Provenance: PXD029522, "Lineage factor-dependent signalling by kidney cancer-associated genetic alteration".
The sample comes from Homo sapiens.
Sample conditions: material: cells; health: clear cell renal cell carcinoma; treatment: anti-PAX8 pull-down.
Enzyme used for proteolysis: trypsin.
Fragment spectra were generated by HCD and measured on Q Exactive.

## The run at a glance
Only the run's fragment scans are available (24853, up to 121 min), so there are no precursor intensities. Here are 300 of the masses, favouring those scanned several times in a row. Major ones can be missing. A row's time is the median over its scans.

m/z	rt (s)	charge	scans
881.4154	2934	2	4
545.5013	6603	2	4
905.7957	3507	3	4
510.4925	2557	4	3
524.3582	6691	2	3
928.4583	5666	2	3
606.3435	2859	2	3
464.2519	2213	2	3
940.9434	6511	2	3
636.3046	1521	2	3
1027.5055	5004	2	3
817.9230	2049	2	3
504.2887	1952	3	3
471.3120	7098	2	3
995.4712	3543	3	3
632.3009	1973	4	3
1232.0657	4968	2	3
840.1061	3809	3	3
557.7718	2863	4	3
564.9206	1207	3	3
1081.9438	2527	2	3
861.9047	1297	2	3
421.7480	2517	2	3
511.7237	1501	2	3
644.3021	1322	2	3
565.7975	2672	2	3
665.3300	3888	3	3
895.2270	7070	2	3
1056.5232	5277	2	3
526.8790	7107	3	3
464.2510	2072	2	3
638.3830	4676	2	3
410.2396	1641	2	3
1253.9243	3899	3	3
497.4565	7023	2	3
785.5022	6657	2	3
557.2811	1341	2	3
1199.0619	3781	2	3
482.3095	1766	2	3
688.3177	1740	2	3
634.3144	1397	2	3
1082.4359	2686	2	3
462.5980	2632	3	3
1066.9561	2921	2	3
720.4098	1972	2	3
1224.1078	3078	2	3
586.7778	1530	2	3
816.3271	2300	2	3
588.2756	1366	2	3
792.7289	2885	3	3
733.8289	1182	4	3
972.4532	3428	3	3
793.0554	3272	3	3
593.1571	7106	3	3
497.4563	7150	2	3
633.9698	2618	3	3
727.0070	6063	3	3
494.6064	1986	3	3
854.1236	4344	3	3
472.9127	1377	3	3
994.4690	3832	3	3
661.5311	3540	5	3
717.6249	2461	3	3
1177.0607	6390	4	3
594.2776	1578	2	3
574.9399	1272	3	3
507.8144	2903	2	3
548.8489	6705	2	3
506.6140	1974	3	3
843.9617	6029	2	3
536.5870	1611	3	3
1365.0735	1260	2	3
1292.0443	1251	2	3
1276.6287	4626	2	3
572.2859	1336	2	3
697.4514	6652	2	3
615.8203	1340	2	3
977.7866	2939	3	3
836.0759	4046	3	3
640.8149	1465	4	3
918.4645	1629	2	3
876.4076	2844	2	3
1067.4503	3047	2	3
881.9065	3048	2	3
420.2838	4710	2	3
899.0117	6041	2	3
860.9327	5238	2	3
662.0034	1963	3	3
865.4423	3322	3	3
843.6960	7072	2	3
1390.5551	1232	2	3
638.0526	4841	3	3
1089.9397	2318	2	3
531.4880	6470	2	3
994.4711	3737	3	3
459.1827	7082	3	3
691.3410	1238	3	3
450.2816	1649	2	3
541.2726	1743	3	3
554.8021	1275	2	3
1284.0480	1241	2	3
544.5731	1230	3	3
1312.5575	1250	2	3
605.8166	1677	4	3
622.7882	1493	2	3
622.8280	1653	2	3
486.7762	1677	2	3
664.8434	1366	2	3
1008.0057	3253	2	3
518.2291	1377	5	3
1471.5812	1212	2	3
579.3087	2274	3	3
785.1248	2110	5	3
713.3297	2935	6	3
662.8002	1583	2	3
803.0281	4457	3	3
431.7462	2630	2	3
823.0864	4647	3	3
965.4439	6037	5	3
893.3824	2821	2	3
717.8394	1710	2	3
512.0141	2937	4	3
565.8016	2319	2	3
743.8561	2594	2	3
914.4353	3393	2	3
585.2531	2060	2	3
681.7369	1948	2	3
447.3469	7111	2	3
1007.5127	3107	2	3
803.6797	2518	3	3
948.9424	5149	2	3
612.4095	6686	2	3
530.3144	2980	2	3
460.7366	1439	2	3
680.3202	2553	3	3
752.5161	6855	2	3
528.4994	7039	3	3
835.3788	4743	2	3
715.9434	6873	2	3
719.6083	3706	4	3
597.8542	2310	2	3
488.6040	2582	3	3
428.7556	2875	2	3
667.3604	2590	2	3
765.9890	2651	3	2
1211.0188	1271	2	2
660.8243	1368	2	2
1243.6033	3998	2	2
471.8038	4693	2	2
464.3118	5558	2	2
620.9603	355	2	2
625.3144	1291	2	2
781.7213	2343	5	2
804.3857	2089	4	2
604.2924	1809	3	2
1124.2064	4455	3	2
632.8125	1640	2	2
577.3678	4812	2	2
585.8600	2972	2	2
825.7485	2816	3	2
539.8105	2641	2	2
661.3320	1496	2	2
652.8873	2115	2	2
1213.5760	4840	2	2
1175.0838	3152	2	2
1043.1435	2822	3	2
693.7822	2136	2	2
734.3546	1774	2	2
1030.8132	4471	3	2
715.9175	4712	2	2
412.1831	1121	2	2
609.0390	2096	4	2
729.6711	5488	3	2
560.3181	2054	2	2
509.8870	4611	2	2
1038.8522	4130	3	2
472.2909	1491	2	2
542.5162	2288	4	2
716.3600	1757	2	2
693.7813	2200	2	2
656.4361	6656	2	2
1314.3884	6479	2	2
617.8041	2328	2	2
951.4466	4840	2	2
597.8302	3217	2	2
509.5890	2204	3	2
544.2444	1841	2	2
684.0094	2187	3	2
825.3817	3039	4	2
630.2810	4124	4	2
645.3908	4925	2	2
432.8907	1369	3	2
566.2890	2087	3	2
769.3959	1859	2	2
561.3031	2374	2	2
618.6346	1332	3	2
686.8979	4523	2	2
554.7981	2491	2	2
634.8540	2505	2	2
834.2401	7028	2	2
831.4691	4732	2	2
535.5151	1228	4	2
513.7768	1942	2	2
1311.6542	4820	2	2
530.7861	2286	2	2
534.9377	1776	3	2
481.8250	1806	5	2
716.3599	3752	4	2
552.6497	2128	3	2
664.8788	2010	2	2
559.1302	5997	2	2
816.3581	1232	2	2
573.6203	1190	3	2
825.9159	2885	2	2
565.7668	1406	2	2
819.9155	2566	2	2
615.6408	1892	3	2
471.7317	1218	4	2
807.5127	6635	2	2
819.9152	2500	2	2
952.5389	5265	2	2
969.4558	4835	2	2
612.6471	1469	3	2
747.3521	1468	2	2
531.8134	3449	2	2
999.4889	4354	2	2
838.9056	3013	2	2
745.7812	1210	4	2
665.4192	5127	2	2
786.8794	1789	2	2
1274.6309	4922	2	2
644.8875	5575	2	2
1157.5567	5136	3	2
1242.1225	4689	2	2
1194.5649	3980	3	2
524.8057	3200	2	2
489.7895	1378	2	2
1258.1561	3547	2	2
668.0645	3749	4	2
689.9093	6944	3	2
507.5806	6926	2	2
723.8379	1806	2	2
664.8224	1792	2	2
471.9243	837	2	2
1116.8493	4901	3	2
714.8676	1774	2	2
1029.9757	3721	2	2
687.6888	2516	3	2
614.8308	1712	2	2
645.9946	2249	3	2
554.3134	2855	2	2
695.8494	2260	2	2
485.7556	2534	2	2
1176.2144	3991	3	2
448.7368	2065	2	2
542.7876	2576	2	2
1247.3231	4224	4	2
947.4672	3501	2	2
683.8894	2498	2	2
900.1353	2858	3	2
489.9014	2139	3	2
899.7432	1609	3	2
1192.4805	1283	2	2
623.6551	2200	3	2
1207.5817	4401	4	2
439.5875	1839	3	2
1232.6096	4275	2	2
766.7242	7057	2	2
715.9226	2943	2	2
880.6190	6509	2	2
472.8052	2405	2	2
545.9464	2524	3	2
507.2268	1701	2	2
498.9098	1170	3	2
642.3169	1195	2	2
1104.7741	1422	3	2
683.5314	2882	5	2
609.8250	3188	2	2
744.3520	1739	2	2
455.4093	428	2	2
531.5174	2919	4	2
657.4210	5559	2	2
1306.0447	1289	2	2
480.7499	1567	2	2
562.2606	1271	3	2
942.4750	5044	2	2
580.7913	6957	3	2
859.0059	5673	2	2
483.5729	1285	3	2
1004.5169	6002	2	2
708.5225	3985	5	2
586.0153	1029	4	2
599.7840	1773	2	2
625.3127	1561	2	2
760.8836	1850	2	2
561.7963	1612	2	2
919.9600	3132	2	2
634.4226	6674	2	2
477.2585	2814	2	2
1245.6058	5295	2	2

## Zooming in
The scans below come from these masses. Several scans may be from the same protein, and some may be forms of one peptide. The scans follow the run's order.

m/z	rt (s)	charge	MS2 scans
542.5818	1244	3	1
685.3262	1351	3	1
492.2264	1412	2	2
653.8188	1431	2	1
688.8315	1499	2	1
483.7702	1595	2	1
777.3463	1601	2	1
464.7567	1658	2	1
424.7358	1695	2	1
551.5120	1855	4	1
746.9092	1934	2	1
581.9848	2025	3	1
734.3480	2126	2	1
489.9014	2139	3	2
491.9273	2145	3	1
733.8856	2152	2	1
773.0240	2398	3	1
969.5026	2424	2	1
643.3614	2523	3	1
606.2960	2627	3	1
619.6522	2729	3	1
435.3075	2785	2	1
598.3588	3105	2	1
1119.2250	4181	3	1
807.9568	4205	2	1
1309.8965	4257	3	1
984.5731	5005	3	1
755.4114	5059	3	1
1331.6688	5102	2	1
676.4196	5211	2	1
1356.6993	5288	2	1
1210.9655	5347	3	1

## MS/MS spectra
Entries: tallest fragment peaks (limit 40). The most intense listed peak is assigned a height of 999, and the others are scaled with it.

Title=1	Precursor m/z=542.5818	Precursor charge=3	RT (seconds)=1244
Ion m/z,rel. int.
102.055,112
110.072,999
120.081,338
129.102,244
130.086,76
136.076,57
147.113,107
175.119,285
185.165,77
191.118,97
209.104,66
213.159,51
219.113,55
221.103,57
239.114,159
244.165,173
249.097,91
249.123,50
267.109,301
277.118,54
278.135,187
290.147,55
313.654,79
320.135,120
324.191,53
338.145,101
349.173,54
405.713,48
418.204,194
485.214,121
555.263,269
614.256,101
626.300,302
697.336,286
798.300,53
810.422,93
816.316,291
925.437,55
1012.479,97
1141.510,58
Matched peaks: {"y1+": 175.119, "y2+": 290.147, "y3+": 418.204, "y4+": 555.263, "y4++": 278.135, "y5+": 626.300, "y5++": 313.654, "y6+": 697.336, "y6++": 349.173, "y7+": 810.422, "y7++": 405.713, "y9+": 1012.479, "b2+": 267.109, "b3+": 338.145, "b4+": 485.214, "b5+": 614.256, "b7+": 816.316, "b2-H2O+": 249.097, "b3-H2O+": 320.135, "b7-H2O+": 798.300, "a2+": 239.114, "internal-AF-CO": 191.118, "internal-AH": 209.104, "internal-AF": 219.113, "internal-FE-CO": 249.123, "internal-FE": 277.118, "imm(E)": 102.055, "imm(H)": 110.072, "imm(F)": 120.081}
Candidate sequences: {"HEAFESDLAAHQDR": "almost certain"}
Source protein: Alpha-actinin-1 (ACTN1, P12814) (or a close relative)

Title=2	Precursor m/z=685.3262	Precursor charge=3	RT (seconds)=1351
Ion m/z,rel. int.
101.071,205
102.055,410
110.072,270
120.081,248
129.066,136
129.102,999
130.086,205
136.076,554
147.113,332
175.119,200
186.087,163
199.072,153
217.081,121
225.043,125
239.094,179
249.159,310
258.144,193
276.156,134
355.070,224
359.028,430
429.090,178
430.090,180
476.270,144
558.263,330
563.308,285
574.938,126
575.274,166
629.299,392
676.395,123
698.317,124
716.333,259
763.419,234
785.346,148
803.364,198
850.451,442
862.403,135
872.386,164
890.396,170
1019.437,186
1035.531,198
Matched peaks: {"y1+": 147.113, "y2+": 276.156, "y4+": 476.270, "y5+": 563.308, "y7+": 763.419, "y8+": 850.451, "y10+": 1035.531, "b5+": 558.263, "b6+": 629.299, "b7+": 716.333, "b8+": 803.364, "b9+": 890.396, "b10+": 1019.437, "y1-H2O+": 129.102, "y1-NH3+": 130.086, "y2-H2O+": 258.144, "b7-H2O+": 698.317, "b8-H2O+": 785.346, "b9-H2O+": 872.386, "a9+": 862.403, "internal-AN": 186.087, "internal-SE-H2O": 199.072, "internal-SE": 217.081, "imm(Q)": 101.071, "imm(E)": 102.055}
Candidate sequences: {"RANSEASSSEGQSSLSSLEK": "almost certain"}
Source protein: Transcription factor Gibbin (AHDC1, Q5TGY3)

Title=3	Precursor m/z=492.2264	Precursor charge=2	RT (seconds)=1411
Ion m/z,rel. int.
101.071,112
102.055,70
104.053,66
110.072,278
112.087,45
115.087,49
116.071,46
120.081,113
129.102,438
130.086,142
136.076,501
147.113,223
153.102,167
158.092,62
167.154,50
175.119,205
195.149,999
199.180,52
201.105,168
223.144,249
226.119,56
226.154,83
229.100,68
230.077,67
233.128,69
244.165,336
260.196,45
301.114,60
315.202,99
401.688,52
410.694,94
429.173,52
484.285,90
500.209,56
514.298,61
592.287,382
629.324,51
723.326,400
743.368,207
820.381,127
Matched peaks: {"y1+": 175.119, "y5+": 592.287, "y6+": 723.326, "y7+": 820.381, "y7++": 410.694, "y1-NH3+": 158.092, "y7-H2O++": 401.688, "a2+": 233.128, "imm(Q)": 101.071, "imm(M)": 104.053, "imm(R-NH3)": 112.087, "imm(Y)": 136.076}
Candidate sequences: {"YPMTMQGR": "almost certain"}
Source protein: AT-rich interactive domain-containing protein 1A (ARID1A, O14497)

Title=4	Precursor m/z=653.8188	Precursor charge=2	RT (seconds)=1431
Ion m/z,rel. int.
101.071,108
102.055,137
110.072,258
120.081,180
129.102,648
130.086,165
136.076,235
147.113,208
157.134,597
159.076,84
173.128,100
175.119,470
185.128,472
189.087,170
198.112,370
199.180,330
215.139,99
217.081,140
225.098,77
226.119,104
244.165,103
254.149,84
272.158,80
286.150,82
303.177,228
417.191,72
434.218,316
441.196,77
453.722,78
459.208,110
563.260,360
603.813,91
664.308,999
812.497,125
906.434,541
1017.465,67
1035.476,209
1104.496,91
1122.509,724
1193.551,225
Matched peaks: {"y1+": 175.119, "y2+": 303.177, "y3+": 434.218, "y4+": 563.260, "y5+": 664.308, "y6+": 906.434, "y6++": 453.722, "y7+": 1035.476, "y8+": 1122.509, "y9+": 1193.551, "b2+": 185.128, "b3+": 272.158, "y2-NH3+": 286.150, "y3-NH3+": 417.191, "y7-H2O+": 1017.465, "y8-H2O+": 1104.496, "b3-H2O+": 254.149, "a2+": 157.134, "a3+": 244.165, "internal-AS": 159.076, "internal-SE-CO": 189.087, "internal-SE": 217.081, "internal-SEK[Glutaryl]-H2O": 441.196, "internal-SEK[Glutaryl]": 459.208, "imm(Q)": 101.071, "imm(E)": 102.055}
Candidate sequences: {"LASEK[Glutaryl]TEMQR": "highly likely"}
Source protein: Transducin-like enhancer protein 1 (TLE1, Q04724) (or a close relative)

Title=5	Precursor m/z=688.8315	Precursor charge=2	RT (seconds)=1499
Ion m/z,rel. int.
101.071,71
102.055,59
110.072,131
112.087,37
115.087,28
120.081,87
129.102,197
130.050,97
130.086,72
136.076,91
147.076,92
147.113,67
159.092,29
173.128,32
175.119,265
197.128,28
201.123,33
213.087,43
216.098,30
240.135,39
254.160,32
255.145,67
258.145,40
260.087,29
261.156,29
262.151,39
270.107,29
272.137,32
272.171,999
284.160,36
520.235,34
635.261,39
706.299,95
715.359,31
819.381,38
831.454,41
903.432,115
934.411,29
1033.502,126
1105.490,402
Matched peaks: {"y1+": 175.119, "y2+": 272.171, "b3+": 260.087, "b5+": 520.235, "b10+": 1105.490, "y2-H2O+": 254.160, "y2-NH3+": 255.145, "internal-DP": 213.087, "internal-DR": 272.137, "imm(Q)": 101.071, "imm(R-NH3)": 112.087, "imm(F)": 120.081}
Candidate sequences: {"SDGLFAQDRDPR": "highly likely"}
Source protein: Aryl hydrocarbon receptor nuclear translocator (ARNT, P27540)

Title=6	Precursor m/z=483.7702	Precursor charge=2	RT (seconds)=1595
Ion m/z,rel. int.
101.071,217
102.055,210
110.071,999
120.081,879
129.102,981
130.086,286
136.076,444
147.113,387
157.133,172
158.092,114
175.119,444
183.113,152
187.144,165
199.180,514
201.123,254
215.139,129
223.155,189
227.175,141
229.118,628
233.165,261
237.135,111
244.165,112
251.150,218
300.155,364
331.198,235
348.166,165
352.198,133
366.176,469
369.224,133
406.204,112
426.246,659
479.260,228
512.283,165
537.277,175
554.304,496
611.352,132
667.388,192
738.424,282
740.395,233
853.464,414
Matched peaks: {"y1+": 175.119, "y3+": 369.224, "y4+": 426.246, "y5+": 554.304, "y6+": 667.388, "y7+": 738.424, "b2+": 229.118, "b3+": 300.155, "y1-NH3+": 158.092, "y3-NH3+": 352.198, "y5-NH3+": 537.277, "a2+": 201.123, "imm(Q)": 101.071}
Candidate sequences: {"LDALQGPPR": "almost certain"}
Source protein: Iroquois-class homeodomain protein IRX-5 (IRX5, P78411)

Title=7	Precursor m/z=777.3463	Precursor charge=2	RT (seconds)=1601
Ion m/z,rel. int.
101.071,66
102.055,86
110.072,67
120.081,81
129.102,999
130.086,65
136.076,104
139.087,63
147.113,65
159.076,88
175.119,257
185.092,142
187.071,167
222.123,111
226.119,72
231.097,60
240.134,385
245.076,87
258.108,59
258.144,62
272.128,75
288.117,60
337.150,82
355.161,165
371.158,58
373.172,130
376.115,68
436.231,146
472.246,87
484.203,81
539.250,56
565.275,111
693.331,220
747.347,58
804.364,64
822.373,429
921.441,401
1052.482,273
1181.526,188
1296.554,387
Matched peaks: {"y1+": 175.119, "y3+": 436.231, "y4+": 565.275, "y5+": 693.331, "y6+": 822.373, "y7+": 921.441, "y8+": 1052.482, "y9+": 1181.526, "y10+": 1296.554, "b2+": 258.144, "b3+": 373.172, "y6-H2O+": 804.364, "b2-H2O+": 240.134, "b3-H2O+": 355.161, "b4-H2O+": 484.203, "a1+": 102.055, "internal-DE": 245.076, "internal-EQ": 258.108, "internal-DEM": 376.115, "imm(Q)": 101.071, "imm(F)": 120.081}
Candidate sequences: {"EKDEMVEQEFNR": "almost certain"}
Source protein: Lysine-specific histone demethylase 1A (KDM1A, O60341)

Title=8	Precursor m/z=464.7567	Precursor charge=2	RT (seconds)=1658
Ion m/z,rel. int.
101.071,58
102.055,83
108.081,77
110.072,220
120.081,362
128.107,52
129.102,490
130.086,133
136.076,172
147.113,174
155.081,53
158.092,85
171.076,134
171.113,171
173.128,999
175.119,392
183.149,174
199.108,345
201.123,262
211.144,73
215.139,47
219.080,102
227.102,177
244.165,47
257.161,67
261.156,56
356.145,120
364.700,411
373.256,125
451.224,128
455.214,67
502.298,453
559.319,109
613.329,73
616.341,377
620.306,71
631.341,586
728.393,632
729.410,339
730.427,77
Matched peaks: {"y1+": 175.119, "y3+": 373.256, "y4+": 502.298, "y5+": 631.341, "y6+": 728.393, "y6++": 364.700, "b2+": 201.123, "y1-NH3+": 158.092, "y2-NH3+": 257.161, "y5-H2O+": 613.329, "a2+": 173.128, "internal-LP-CO": 183.149, "internal-PE-CO": 199.108, "internal-LP": 211.144, "internal-PE": 227.102, "internal-PEE": 356.145, "internal-PEEV": 455.214, "imm(E)": 102.055}
Candidate sequences: {"SLPEEVVR": "almost certain"}
Source protein: E3 ubiquitin-protein ligase BRE1B (RNF40, O75150)

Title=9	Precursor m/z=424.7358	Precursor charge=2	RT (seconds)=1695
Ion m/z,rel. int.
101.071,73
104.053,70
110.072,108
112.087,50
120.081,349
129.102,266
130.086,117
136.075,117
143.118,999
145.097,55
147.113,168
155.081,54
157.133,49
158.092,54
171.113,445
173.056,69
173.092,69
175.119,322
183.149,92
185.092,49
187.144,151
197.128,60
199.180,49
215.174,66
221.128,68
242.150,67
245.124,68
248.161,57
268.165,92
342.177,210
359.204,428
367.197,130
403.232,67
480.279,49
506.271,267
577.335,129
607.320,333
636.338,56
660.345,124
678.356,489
Matched peaks: {"y1+": 175.119, "y3+": 359.204, "y4+": 506.271, "y5+": 607.320, "y6+": 678.356, "b2+": 171.113, "b3+": 242.150, "y1-NH3+": 158.092, "y2-NH3+": 245.124, "y3-NH3+": 342.177, "y6-H2O+": 660.345, "a2+": 143.118, "internal-AT-CO": 145.097, "internal-AT-H2O": 155.081, "internal-AT": 173.092, "internal-PS": 185.092, "imm(R-NH3)": 112.087, "imm(F)": 120.081}
Candidate sequences: {"GLATFPSR": "almost certain"}
Source protein: Transcription factor Gibbin (AHDC1, Q5TGY3)

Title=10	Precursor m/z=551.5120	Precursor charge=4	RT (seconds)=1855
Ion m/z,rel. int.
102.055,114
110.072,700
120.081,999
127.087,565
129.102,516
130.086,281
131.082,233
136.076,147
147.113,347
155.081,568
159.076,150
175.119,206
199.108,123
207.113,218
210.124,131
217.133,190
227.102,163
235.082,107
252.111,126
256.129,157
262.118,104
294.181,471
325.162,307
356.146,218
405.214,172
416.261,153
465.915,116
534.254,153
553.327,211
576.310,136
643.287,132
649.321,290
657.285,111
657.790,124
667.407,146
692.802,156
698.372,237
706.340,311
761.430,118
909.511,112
Matched peaks: {"y1+": 147.113, "y2+": 294.181, "y5+": 649.321, "y5++": 325.162, "y6+": 706.340, "b2+": 159.076, "b12++": 657.285, "b13++": 692.802, "y1-H2O+": 129.102, "y1-NH3+": 130.086, "y3-H2O+": 405.214, "y4-H2O+": 534.254, "a2+": 131.082, "internal-GP-CO": 127.087, "internal-GP": 155.081, "internal-PE-CO": 199.108, "internal-PE": 227.102, "internal-NH": 252.111, "internal-FN": 262.118, "internal-PEE": 356.146, "imm(E)": 102.055, "imm(H)": 110.072, "imm(F)": 120.081, "b12++ isotope": 657.790}
Candidate sequences: {"ASFNHFDKDHGGALGPEEFK": "highly likely"}
Source protein: Alpha-actinin-4 (ACTN4, O43707)

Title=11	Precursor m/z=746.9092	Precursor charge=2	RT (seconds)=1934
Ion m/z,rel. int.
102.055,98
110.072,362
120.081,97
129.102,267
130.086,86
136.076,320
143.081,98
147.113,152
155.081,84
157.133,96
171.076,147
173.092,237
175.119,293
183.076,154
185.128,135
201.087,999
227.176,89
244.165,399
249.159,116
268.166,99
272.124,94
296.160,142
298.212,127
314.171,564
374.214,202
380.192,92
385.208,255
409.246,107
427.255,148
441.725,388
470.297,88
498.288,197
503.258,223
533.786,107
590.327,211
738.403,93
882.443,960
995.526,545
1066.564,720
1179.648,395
Matched peaks: {"y1+": 175.119, "y3+": 374.214, "y4+": 503.258, "y6+": 882.443, "y6++": 441.725, "y7+": 995.526, "y8+": 1066.564, "y8++": 533.786, "y9+": 1179.648, "y9++": 590.327, "b2+": 201.087, "b3+": 314.171, "b4+": 427.255, "b5+": 498.288, "b2-H2O+": 183.076, "b3-H2O+": 296.160, "b4-H2O+": 409.246, "a1+": 102.055, "a2+": 173.092, "a5+": 470.297, "prec-NH3++": 738.403, "internal-AI-CO": 157.133, "internal-AI": 185.128, "internal-IL": 227.176, "internal-AIL": 298.212, "internal-HK[Glutaryl]": 380.192, "imm(H)": 110.072}
Candidate sequences: {"EAILAIHK[Glutaryl]EAQR": "highly likely"}
Source protein: Alpha-actinin-4 (ACTN4, O43707)

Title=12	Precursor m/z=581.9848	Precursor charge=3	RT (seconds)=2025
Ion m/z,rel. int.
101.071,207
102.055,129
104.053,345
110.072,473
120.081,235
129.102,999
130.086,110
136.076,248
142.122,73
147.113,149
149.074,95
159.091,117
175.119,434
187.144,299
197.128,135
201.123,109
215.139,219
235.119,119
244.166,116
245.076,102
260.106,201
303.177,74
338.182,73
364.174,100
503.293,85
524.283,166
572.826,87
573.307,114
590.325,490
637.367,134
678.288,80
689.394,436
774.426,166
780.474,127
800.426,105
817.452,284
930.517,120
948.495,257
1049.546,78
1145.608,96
Matched peaks: {"y1+": 175.119, "y2+": 338.182, "y4+": 524.283, "y5+": 637.367, "y6+": 774.426, "y8+": 930.517, "y10+": 1145.608, "y10++": 573.307, "b4-NH3++": 235.119, "imm(Q)": 101.071, "imm(E)": 102.055, "imm(H)": 110.072, "imm(Y)": 136.076}
Candidate sequences: {"LKEDISQGVHISVYR": "almost certain"}
Source protein: U4/U6 small nuclear ribonucleoprotein Prp3 (PRPF3, O43395)
Probable second peptide in the scan: LTMQVSSLQR (2+, m/z 581.81): b2+ 215.139, y2+ 303.177, y4+ 503.293, y5+ 590.325, y6+ 689.394, y7+ 817.452, y8+ 948.495, y9+ 1049.546

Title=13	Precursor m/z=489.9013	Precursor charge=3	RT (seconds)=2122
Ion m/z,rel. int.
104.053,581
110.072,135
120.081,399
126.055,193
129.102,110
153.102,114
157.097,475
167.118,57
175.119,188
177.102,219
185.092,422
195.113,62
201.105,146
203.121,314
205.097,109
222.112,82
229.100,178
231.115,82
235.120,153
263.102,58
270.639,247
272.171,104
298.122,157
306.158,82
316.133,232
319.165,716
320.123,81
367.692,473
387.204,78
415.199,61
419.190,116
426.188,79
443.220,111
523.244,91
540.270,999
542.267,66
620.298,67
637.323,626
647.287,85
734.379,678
Matched peaks: {"y1+": 175.119, "y2+": 306.158, "y3+": 443.220, "y3++": 222.112, "y4+": 540.270, "y4++": 270.639, "y5+": 637.323, "y5++": 319.165, "y6+": 734.379, "y6++": 367.692, "b2+": 185.092, "b3+": 316.133, "b4+": 415.199, "b12++": 647.287, "y3-NH3+": 426.188, "y4-NH3+": 523.244, "y5-NH3+": 620.298, "b3-H2O+": 298.122, "a2+": 157.097, "a4+": 387.204, "internal-PP-CO": 167.118, "internal-GF-CO": 177.102, "internal-PP": 195.113, "internal-PM-CO": 201.105, "internal-MV-CO": 203.121, "internal-GF": 205.097, "internal-PM": 229.100, "internal-MV": 231.115, "internal-PH": 235.120, "internal-FD": 263.102, "internal-GFD": 320.123, "internal-VGFD": 419.190, "imm(M)": 104.053, "imm(H)": 110.072, "imm(F)": 120.081}
Candidate sequences: {"SPMVGFDPPPHMR": "almost certain"}
Source protein: Transducin-like enhancer protein 1 (TLE1, Q04724)

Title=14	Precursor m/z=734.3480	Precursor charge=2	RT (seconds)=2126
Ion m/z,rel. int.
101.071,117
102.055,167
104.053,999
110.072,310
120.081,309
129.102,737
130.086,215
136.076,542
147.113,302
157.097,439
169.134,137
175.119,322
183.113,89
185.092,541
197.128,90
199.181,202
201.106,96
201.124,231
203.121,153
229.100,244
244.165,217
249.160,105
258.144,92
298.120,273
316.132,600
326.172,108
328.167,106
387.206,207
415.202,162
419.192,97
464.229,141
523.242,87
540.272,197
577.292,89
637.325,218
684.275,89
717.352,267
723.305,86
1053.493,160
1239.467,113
Same neutral mass as scan 13, in a different charge state and at about the same time. The peaks in common include scan 13's b2+, b3+, b4+, y1+, y4+ and y5+.
Matched peaks: {"y1+": 175.119, "y4+": 540.272, "y5+": 637.325, "y9+": 1053.493, "b2+": 185.092, "b3+": 316.132, "b4+": 415.202, "y4-NH3+": 523.242, "y6-NH3+": 717.352, "b3-H2O+": 298.120, "a2+": 157.097, "a4+": 387.206, "internal-PM-CO": 201.106, "internal-PM": 229.100, "internal-PMV": 328.167, "internal-VGFD": 419.192, "imm(M)": 104.053, "imm(H)": 110.072, "imm(F)": 120.081}
Candidate sequences: {"SPMVGFDPPPHMR": "almost certain"}
Source protein: Transducin-like enhancer protein 1 (TLE1, Q04724)

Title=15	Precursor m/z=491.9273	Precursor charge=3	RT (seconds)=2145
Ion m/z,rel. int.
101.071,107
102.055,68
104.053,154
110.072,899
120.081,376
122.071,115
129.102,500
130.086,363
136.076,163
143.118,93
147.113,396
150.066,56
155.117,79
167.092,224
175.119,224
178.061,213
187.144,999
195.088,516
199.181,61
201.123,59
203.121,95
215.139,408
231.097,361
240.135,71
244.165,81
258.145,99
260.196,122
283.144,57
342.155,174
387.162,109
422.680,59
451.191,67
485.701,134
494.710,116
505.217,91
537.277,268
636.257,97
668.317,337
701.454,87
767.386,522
Matched peaks: {"y1+": 147.113, "y2+": 260.196, "y3++": 187.144, "y7+": 701.454, "b2+": 195.088, "b3+": 342.155, "b4+": 505.217, "b5+": 636.257, "b6++": 387.162, "b7++": 422.680, "b8++": 451.191, "b9++": 494.710, "y1-H2O+": 129.102, "y1-NH3+": 130.086, "b9-H2O++": 485.701, "a2+": 167.092, "internal-SL": 201.123, "internal-GSL-H2O": 240.135, "internal-GSL": 258.145, "imm(M)": 104.053, "imm(H)": 110.072, "imm(F)": 120.081, "imm(Y)": 136.076}
Candidate sequences: {"GHFYMHAGSLLLK": "almost certain"}
Source protein: E3 SUMO-protein ligase RanBP2 (RANBP2, P49792) (or a close relative)

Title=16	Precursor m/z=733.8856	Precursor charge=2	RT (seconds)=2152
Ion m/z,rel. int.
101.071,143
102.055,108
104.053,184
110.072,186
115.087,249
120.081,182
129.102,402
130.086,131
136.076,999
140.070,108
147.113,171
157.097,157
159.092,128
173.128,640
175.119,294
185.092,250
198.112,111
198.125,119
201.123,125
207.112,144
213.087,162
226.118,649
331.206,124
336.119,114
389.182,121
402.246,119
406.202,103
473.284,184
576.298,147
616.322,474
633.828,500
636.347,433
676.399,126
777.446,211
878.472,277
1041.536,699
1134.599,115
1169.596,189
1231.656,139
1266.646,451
Matched peaks: {"y1+": 175.119, "y3+": 331.206, "y4+": 402.246, "y5+": 473.284, "y6+": 636.347, "y7+": 878.472, "y8+": 1041.536, "y9+": 1169.596, "y10+": 1266.646, "y10++": 633.828, "b2+": 201.123, "a2+": 173.128, "internal-GV-CO": 129.102, "internal-GV": 157.097, "internal-PQ-CO": 198.125, "internal-PQ": 226.118, "internal-PQY": 389.182, "imm(Q)": 101.071, "imm(Y)": 136.076}
Candidate sequences: {"TVPQYK[Glutaryl]YAAGVR": "highly likely"}
Source protein: Polyadenylate-binding protein 1 (PABPC1, P11940)

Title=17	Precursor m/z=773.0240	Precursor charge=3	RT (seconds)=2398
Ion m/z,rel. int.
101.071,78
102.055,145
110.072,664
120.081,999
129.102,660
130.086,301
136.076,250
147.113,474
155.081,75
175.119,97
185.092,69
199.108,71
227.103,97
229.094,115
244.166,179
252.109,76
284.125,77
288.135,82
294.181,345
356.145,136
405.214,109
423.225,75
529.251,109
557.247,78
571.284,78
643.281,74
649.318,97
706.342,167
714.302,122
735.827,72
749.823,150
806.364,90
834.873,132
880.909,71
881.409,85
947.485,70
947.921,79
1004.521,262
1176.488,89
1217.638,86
Against scan 10, this peptide measures about 114.03 Da heavier. The peaks in common include that scan's y1+, y2+, y5+ and y6+. Moved by the same mass, divided by the ion's charge: that scan's b12++ to 714.302, b13++ to 749.823.
Matched peaks: {"y1+": 147.113, "y2+": 294.181, "y3+": 423.225, "y5+": 649.318, "y6+": 706.342, "y9+": 947.485, "y11++": 571.284, "y15++": 880.909, "b5+": 557.247, "b9+": 1176.488, "b12++": 714.302, "b13++": 749.823, "b14++": 806.364, "b15++": 834.873, "b17++": 947.921, "y1-H2O+": 129.102, "y1-NH3+": 130.086, "y3-H2O+": 405.214, "b3-H2O+": 288.135, "a5+": 529.251, "internal-GP": 155.081, "internal-PE-CO": 199.108, "internal-PE": 227.103, "internal-NH": 252.109, "internal-GPE": 284.125, "internal-PEE": 356.145, "imm(E)": 102.055, "imm(H)": 110.072, "imm(F)": 120.081, "y15++ isotope": 881.409}
Candidate sequences: {"ASFNHFDK[Glutaryl]DHGGALGPEEFK": "highly likely"}
Source protein: Alpha-actinin-4 (ACTN4, O43707)

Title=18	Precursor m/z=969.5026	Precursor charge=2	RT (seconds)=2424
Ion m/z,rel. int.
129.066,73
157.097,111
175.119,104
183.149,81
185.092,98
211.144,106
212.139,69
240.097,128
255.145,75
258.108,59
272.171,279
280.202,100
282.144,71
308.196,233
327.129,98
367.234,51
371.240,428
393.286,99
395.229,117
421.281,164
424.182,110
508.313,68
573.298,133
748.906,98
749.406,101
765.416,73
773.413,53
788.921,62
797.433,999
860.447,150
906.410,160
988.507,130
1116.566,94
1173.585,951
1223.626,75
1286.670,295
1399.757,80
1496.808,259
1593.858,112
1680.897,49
Matched peaks: nothing assigned
Candidate sequences: no reliable match

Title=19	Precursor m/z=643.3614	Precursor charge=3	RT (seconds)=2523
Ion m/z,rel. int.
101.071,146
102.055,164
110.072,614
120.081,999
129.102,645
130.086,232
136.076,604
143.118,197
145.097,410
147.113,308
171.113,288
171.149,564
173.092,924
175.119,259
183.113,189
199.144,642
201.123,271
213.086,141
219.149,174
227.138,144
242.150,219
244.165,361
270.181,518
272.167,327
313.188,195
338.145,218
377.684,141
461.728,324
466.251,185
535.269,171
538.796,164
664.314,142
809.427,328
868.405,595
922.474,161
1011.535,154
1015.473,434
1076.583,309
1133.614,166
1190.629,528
Matched peaks: {"y1+": 175.119, "y4+": 466.251, "y7+": 809.427, "y10+": 1076.583, "y10++": 538.796, "y11+": 1133.614, "y12+": 1190.629, "b2+": 199.144, "b3+": 270.181, "a2+": 171.149, "internal-AVA": 242.150, "internal-AVAA": 313.188, "imm(E)": 102.055, "imm(H)": 110.072}
Candidate sequences: {"VVAVAAAGVGGPGLTELGHPR": "highly likely"}
Source protein: Transcription factor Gibbin (AHDC1, Q5TGY3)

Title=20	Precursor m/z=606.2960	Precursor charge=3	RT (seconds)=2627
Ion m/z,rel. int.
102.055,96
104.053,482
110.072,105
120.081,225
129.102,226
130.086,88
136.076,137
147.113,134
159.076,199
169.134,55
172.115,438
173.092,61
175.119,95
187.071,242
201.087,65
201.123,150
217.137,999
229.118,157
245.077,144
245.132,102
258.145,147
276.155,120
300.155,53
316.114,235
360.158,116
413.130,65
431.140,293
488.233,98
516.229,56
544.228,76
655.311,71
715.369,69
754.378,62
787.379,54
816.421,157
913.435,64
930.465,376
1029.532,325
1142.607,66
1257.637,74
Matched peaks: {"y1+": 147.113, "y2+": 276.155, "y4+": 488.233, "y6+": 715.369, "y7+": 816.421, "y8+": 930.465, "y9+": 1029.532, "y10+": 1142.607, "y11+": 1257.637, "b2+": 245.132, "b3+": 360.158, "y1-H2O+": 129.102, "y1-NH3+": 130.086, "y2-H2O+": 258.145, "y8-NH3+": 913.435, "a2+": 217.137, "internal-DA-CO": 159.076, "internal-TA": 173.092, "internal-DA": 187.071, "internal-AE": 201.087, "internal-LD-CO": 201.123, "internal-LD": 229.118, "internal-ED": 245.077, "internal-LDA": 300.155, "internal-DAE": 316.114, "internal-DAED": 431.140, "imm(E)": 102.055, "imm(M)": 104.053}
Candidate sequences: {"MLDAEDIVNTARPDEK": "almost certain"}
Source protein: Alpha-actinin-4 (ACTN4, O43707)

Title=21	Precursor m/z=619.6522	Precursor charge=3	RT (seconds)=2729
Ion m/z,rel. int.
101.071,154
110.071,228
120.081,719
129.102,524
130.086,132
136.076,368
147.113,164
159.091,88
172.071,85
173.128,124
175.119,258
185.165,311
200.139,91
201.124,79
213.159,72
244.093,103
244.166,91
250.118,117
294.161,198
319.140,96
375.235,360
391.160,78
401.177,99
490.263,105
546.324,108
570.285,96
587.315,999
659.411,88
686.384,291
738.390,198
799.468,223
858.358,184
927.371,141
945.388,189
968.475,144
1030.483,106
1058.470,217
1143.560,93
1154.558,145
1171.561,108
Matched peaks: {"y1+": 175.119, "y3+": 375.235, "y4+": 490.263, "y5+": 587.315, "y5++": 294.161, "y6+": 686.384, "y7+": 799.468, "b3+": 401.177, "b8+": 858.358, "b9+": 945.388, "b10+": 1058.470, "b11+": 1171.561, "y5-NH3+": 570.285, "a10+": 1030.483, "a11+": 1143.560, "internal-SL-CO": 173.128, "internal-LV-CO": 185.165, "internal-SL": 201.124, "internal-LV": 213.159}
Candidate sequences: {"DREPGTSN[Deamidated]SLLVPDSLR": "highly likely"}
Source protein: Transducin-like enhancer protein 1 (TLE1, Q04724)

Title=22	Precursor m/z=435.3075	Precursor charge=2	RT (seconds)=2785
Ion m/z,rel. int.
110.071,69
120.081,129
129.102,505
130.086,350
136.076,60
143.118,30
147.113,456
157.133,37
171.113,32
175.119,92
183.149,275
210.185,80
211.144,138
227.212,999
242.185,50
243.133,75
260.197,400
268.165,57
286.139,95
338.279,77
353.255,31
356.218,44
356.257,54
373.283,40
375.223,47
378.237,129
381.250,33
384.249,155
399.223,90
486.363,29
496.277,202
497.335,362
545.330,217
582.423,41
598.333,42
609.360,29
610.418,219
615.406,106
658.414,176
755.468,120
Matched peaks: {"y1+": 147.113, "y2+": 260.197, "y3+": 373.283, "y4+": 486.363, "b3+": 384.249, "b4+": 497.335, "b5+": 610.418, "y1-H2O+": 129.102, "y1-NH3+": 130.086, "y2-H2O+": 242.185, "a3+": 356.257, "a5+": 582.423}
Candidate sequences: {"RARLLLK": "highly likely"}
Source protein: Coiled-coil domain-containing protein 127 (CCDC127, Q96BQ5)

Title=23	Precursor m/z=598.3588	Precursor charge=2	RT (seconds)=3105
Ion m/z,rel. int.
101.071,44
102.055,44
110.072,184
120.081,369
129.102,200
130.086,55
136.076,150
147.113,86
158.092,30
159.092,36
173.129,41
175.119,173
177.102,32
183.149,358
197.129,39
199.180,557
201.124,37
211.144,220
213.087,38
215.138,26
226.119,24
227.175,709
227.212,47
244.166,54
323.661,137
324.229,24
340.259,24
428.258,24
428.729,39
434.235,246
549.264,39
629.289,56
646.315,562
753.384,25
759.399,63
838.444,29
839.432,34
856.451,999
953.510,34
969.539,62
Matched peaks: {"y1+": 175.119, "y4+": 434.235, "y5+": 549.264, "y6+": 646.315, "y6++": 323.661, "y7+": 759.399, "y8+": 856.451, "y8++": 428.729, "y9+": 969.539, "b2+": 227.175, "b3+": 340.259, "y1-NH3+": 158.092, "y6-NH3+": 629.289, "y8-H2O+": 838.444, "y8-NH3+": 839.432, "a2+": 199.180, "internal-IP-CO": 183.149, "internal-IP": 211.144, "internal-PD": 213.087, "internal-LIP": 324.229}
Candidate sequences: {"LLIPLPDSTAR": "almost certain"}
Source protein: Fidgetin (FIGN, Q5HY92)

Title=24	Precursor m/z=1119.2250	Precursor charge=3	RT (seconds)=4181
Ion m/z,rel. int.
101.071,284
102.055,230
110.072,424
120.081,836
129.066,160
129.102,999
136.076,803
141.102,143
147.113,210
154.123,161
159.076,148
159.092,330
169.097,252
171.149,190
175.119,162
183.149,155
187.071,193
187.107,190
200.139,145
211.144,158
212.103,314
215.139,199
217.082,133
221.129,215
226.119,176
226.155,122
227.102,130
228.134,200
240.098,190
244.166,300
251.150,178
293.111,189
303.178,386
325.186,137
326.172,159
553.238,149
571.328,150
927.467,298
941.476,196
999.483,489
Matched peaks: nothing assigned
Candidate sequences: not identified

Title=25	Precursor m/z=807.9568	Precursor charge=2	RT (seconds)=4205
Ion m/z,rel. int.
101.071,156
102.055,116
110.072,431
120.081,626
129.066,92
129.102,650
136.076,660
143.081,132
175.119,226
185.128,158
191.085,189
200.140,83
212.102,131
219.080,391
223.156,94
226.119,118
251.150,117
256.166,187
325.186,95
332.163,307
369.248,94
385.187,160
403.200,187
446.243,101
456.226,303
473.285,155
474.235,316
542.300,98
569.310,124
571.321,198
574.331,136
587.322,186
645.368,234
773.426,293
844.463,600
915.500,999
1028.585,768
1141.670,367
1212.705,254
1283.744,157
Matched peaks: {"y1+": 175.119, "y4+": 473.285, "y5+": 574.331, "y6+": 645.368, "y7+": 773.426, "y8+": 844.463, "y9+": 915.500, "y10+": 1028.585, "y11+": 1141.670, "y12+": 1212.705, "y13+": 1283.744, "b2+": 219.080, "b3+": 332.163, "b4+": 403.200, "b5+": 474.235, "b6+": 587.322, "b4-H2O+": 385.187, "b5-H2O+": 456.226, "b6-H2O+": 569.310, "a2+": 191.085, "a5+": 446.243, "internal-AA": 143.081, "internal-LA": 185.128, "internal-LAA": 256.166, "internal-LAAL": 369.248, "imm(Q)": 101.071}
Candidate sequences: {"SMLAALIAAQATALNR": "almost certain"}
Source protein: Ribonucleoprotein PTB-binding 1 (RAVER1, Q8IY67)

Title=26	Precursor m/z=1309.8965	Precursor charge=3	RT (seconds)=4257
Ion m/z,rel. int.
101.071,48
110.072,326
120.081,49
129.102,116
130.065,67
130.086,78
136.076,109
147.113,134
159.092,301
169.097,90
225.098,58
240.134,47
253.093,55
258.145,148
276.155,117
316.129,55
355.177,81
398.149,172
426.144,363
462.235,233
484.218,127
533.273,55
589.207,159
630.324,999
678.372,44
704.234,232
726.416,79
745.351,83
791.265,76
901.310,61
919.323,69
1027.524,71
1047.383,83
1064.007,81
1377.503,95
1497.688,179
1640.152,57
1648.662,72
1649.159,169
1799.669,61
Matched peaks: {"y1+": 147.113, "y2+": 276.155, "y3+": 462.235, "y4+": 533.273, "y5+": 630.324, "y6+": 745.351, "y11++": 678.372, "y17++": 1064.007, "y1-H2O+": 129.102, "y1-NH3+": 130.086, "y2-H2O+": 258.145, "internal-PA": 169.097, "internal-DH-CO": 225.098, "internal-DH": 253.093, "internal-WE": 316.129, "internal-PAW": 355.177, "internal-PAWE": 484.218, "imm(Q)": 101.071, "imm(H)": 110.072, "imm(Y)": 136.076, "imm(W)": 159.092}
Candidate sequences: {"M[Oxidation]DHYDS[Formyl]QQTNDYMQPEEDWDRDLLLDPAWEK": "less likely", "[Formyl]-M[Oxidation]DHYDSQQTNDYMQPEEDWDRDLLLDPAWEK": "less likely", "[Formyl]-MDHYDSQQTNDYM[Oxidation]QPEEDWDRDLLLDPAWEK": "less likely"}
The site of the modification is ambiguous.
Source protein: Alpha-actinin-1 (ACTN1, P12814), if the peptide is right

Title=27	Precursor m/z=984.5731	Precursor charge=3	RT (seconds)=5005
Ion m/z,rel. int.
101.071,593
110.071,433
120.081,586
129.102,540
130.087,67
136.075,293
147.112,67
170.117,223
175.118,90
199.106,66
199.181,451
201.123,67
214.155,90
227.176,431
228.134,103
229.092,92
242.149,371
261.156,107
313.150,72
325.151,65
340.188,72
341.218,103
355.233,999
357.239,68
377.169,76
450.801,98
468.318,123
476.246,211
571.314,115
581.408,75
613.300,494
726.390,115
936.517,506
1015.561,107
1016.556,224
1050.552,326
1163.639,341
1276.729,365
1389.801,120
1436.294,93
Matched peaks: {"y1+": 147.112, "y3+": 261.156, "y6+": 476.246, "y7+": 613.300, "y8+": 726.390, "y10+": 936.517, "y11+": 1050.552, "y12+": 1163.639, "y13+": 1276.729, "y14+": 1389.801, "y21++": 1015.561, "b2+": 227.176, "b3+": 355.233, "b4+": 468.318, "b5+": 581.408, "y1-H2O+": 129.102, "y1-NH3+": 130.087, "a2+": 199.181, "internal-SL": 201.123, "internal-LQ-CO": 214.155, "internal-LN": 228.134, "internal-NN": 229.092, "internal-LQ": 242.149, "internal-GPSA": 313.150, "internal-LLN": 341.218, "imm(Q)": 101.071, "imm(H)": 110.071}
Candidate sequences: {"ILQLLNNLGPSASLQLLLNPLLHGSAGGK": "almost certain"}
Source protein: Ribonucleoprotein PTB-binding 1 (RAVER1, Q8IY67)

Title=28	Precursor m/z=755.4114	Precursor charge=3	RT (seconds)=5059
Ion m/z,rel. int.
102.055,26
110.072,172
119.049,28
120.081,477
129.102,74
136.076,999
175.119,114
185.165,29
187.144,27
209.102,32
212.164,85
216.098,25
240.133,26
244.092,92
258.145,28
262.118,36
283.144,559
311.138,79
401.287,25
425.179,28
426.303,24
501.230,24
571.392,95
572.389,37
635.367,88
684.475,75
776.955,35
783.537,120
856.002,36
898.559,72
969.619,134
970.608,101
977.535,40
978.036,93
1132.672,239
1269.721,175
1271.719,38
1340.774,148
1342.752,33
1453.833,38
Matched peaks: {"y1+": 175.119, "y3+": 401.287, "y5+": 571.392, "y6+": 684.475, "y7+": 783.537, "y8+": 898.559, "y9+": 969.619, "y10+": 1132.672, "y11+": 1269.721, "y11++": 635.367, "y12+": 1340.774, "y13+": 1453.833, "y14++": 776.955, "y16++": 856.002, "y18++": 977.535, "b2+": 311.138, "b3+": 425.179, "a2+": 283.144, "internal-AH": 209.102, "internal-NE-CO": 216.098, "internal-GTV-H2O": 240.133, "internal-NE": 244.092, "internal-GTV": 258.145, "internal-FN": 262.118, "imm(E)": 102.055, "imm(H)": 110.072, "imm(F)": 120.081, "imm(Y)": 136.076, "y18++ isotope": 978.036}
Candidate sequences: {"YFNEGTVLAHYADVLGLLLR": "almost certain"}
Source protein: Helicase-like transcription factor (HLTF, Q14527)

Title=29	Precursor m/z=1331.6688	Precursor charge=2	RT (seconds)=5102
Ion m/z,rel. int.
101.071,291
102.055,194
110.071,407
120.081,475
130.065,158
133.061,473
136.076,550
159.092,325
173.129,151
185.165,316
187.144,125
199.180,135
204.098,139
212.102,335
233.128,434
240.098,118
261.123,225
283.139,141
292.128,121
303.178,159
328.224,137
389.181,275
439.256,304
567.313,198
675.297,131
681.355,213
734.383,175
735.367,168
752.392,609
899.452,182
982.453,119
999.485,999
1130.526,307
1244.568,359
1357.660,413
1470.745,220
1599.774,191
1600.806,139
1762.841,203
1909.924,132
Matched peaks: {"y2+": 303.178, "y9+": 1130.526, "y10+": 1244.568, "y11+": 1357.660, "y12+": 1470.745, "y13+": 1599.774, "imm(Q)": 101.071, "imm(E)": 102.055, "imm(F)": 120.081, "imm(Y)": 136.076, "imm(W)": 159.092}
Candidate sequences: {"FQGKTVTIWEIINSEYFTAEQR selected as M+2": "more likely than not", "FQ[Deamidated]GKTVTIWEIINSEYFTAEQR selected as M+1": "less likely"}
A deamidated peptide is hard to tell from a heavier isotope of the unmodified one.
Source protein: Plectin (PLEC, Q15149)

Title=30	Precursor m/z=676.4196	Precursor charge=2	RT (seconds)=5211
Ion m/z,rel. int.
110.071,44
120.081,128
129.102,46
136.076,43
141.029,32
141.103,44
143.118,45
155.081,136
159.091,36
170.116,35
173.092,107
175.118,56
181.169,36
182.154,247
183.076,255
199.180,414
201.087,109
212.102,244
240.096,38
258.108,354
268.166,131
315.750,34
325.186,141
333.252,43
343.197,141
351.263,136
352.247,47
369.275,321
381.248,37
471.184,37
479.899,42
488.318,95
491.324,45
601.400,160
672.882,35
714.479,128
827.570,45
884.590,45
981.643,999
Matched peaks: {"y1+": 175.118, "y4+": 488.318, "y5+": 601.400, "y6+": 714.479, "y7+": 827.570, "y8+": 884.590, "y9+": 981.643, "y9++": 491.324, "b2+": 201.087, "b3+": 258.108, "b2-H2O+": 183.076, "b3-H2O+": 240.096, "a2+": 173.092, "internal-PG": 155.081, "internal-GLP": 268.166, "internal-GLPG": 325.186, "internal-LPGL": 381.248}
Candidate sequences: {"EAGLPGLLLSLLR": "almost certain"}
Source protein: Serine/threonine-protein kinase 36 (STK36, Q9NRP7)

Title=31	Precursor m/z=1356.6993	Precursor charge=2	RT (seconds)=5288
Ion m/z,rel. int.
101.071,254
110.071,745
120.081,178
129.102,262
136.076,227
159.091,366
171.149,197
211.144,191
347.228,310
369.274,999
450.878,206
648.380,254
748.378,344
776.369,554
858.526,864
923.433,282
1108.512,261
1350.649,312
Matched peaks: {"y3+": 347.228, "y6+": 648.380, "y8+": 858.526, "b6+": 776.369, "b7+": 923.433, "b9+": 1108.512, "b11+": 1350.649, "y1-H2O+": 129.102, "a6+": 748.378, "internal-PL": 211.144, "imm(H)": 110.071, "imm(F)": 120.081, "imm(W)": 159.091}
Candidate sequences: {"Q[Ammonia-loss]ILDWHFANLEFANATPLSTLSLK": "less likely"}
Source protein: Lysine-specific histone demethylase 1A (KDM1A, O60341), if the peptide is right

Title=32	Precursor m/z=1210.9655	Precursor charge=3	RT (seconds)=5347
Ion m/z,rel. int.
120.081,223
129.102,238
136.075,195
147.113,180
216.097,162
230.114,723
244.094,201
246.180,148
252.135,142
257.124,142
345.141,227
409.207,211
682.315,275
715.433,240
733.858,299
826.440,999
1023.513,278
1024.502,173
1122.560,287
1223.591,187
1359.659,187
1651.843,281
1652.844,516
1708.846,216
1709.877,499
Matched peaks: {"y1+": 147.113, "y2+": 246.180, "y7+": 715.433, "y15+": 1651.843, "y15++": 826.440, "b2+": 216.097, "b6+": 682.315, "b9+": 1023.513, "b10+": 1122.560, "b13++": 733.858, "y1-H2O+": 129.102, "internal-TQ": 230.114, "internal-NE": 244.094, "internal-GPP": 252.135, "internal-TNE": 345.141, "internal-PPVD": 409.207, "y15+ isotope": 1652.844}
Candidate sequences: {"NTDTHLIDLVTNEIITQGPPVDWNDIAGLDLVK selected as M+1": "about even", "NTDTHLIDLVTNEIITQGPPVDWN[Deamidated]DIAGLDLVK": "less likely"}
A deamidated peptide is hard to tell from a heavier isotope of the unmodified one.
Source protein: Fidgetin (FIGN, Q5HY92)

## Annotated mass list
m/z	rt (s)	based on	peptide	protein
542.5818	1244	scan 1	HEAFESDLAAHQDR	ACTN1 (or a close relative)
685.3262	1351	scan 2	RANSEASSSEGQSSLSSLEK	AHDC1
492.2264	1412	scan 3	YPMTMQGR	ARID1A
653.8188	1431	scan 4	LASEK[Glutaryl]TEMQR	TLE1 (or a close relative)
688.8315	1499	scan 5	SDGLFAQDRDPR	ARNT
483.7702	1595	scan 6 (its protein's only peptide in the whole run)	LDALQGPPR	IRX5 (rests on one peptide)
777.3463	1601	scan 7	EKDEMVEQEFNR	KDM1A
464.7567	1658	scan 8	SLPEEVVR	RNF40
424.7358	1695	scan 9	GLATFPSR	AHDC1
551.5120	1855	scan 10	ASFNHFDKDHGGALGPEEFK	ACTN4
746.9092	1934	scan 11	EAILAIHK[Glutaryl]EAQR	ACTN4
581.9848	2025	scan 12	LKEDISQGVHISVYR	PRPF3
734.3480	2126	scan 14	SPMVGFDPPPHMR	TLE1
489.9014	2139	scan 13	SPMVGFDPPPHMR	TLE1
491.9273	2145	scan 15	GHFYMHAGSLLLK	RANBP2 (or a close relative)
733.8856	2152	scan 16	TVPQYK[Glutaryl]YAAGVR	PABPC1
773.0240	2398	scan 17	ASFNHFDK[Glutaryl]DHGGALGPEEFK	ACTN4
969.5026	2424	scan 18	unassigned	-
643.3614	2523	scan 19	VVAVAAAGVGGPGLTELGHPR	AHDC1
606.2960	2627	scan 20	MLDAEDIVNTARPDEK	ACTN4
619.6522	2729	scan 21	DREPGTSN[Deamidated]SLLVPDSLR	TLE1
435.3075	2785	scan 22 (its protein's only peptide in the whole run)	RARLLLK	CCDC127 (rests on one peptide)
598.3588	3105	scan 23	LLIPLPDSTAR	FIGN
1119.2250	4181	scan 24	unassigned	-
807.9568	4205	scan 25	SMLAALIAAQATALNR	RAVER1
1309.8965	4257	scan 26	M[Oxidation]DHYDS[Formyl]QQTNDYMQPEEDWDRDLLLDPAWEK (only a guess)	ACTN1, if the peptide is right
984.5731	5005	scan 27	ILQLLNNLGPSASLQLLLNPLLHGSAGGK	RAVER1
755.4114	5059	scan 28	YFNEGTVLAHYADVLGLLLR	HLTF
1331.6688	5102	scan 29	FQGKTVTIWEIINSEYFTAEQR selected as M+2 (uncertain)	PLEC
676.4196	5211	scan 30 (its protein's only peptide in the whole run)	EAGLPGLLLSLLR	STK36 (rests on one peptide)
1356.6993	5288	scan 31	Q[Ammonia-loss]ILDWHFANLEFANATPLSTLSLK (only a guess)	KDM1A, if the peptide is right
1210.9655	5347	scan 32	NTDTHLIDLVTNEIITQGPPVDWNDIAGLDLVK selected as M+1 (uncertain)	FIGN

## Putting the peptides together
- Scans 2, 9 and 19: 3 peptides of Transcription factor Gibbin (AHDC1, Q5TGY3). These scans cover residues 704-724, 884-891 and 1184-1203 of its 1603 residues.
- Scans 4, 13, 14 and 21: 3 peptides of Transducin-like enhancer protein 1 (TLE1, Q04724). These scans cover residues 50-59, 193-209 and 416-428 of its 770 residues. 1 of the peptides could also come from a close relative.
- Scans 10, 11, 17 and 20: 3 peptides of Alpha-actinin-4 (ACTN4, O43707). These scans cover residues 240-255, 585-596 and 772-791 of its 911 residues.
- Scans 23 and 32: 2 peptides of Fidgetin (FIGN, Q5HY92). These scans cover residues 463-495 and 648-658 of its 759 residues.
- Scans 25 and 27: 2 peptides of Ribonucleoprotein PTB-binding 1 (RAVER1, Q8IY67). These scans cover residues 305-320 and 330-358 of its 606 residues.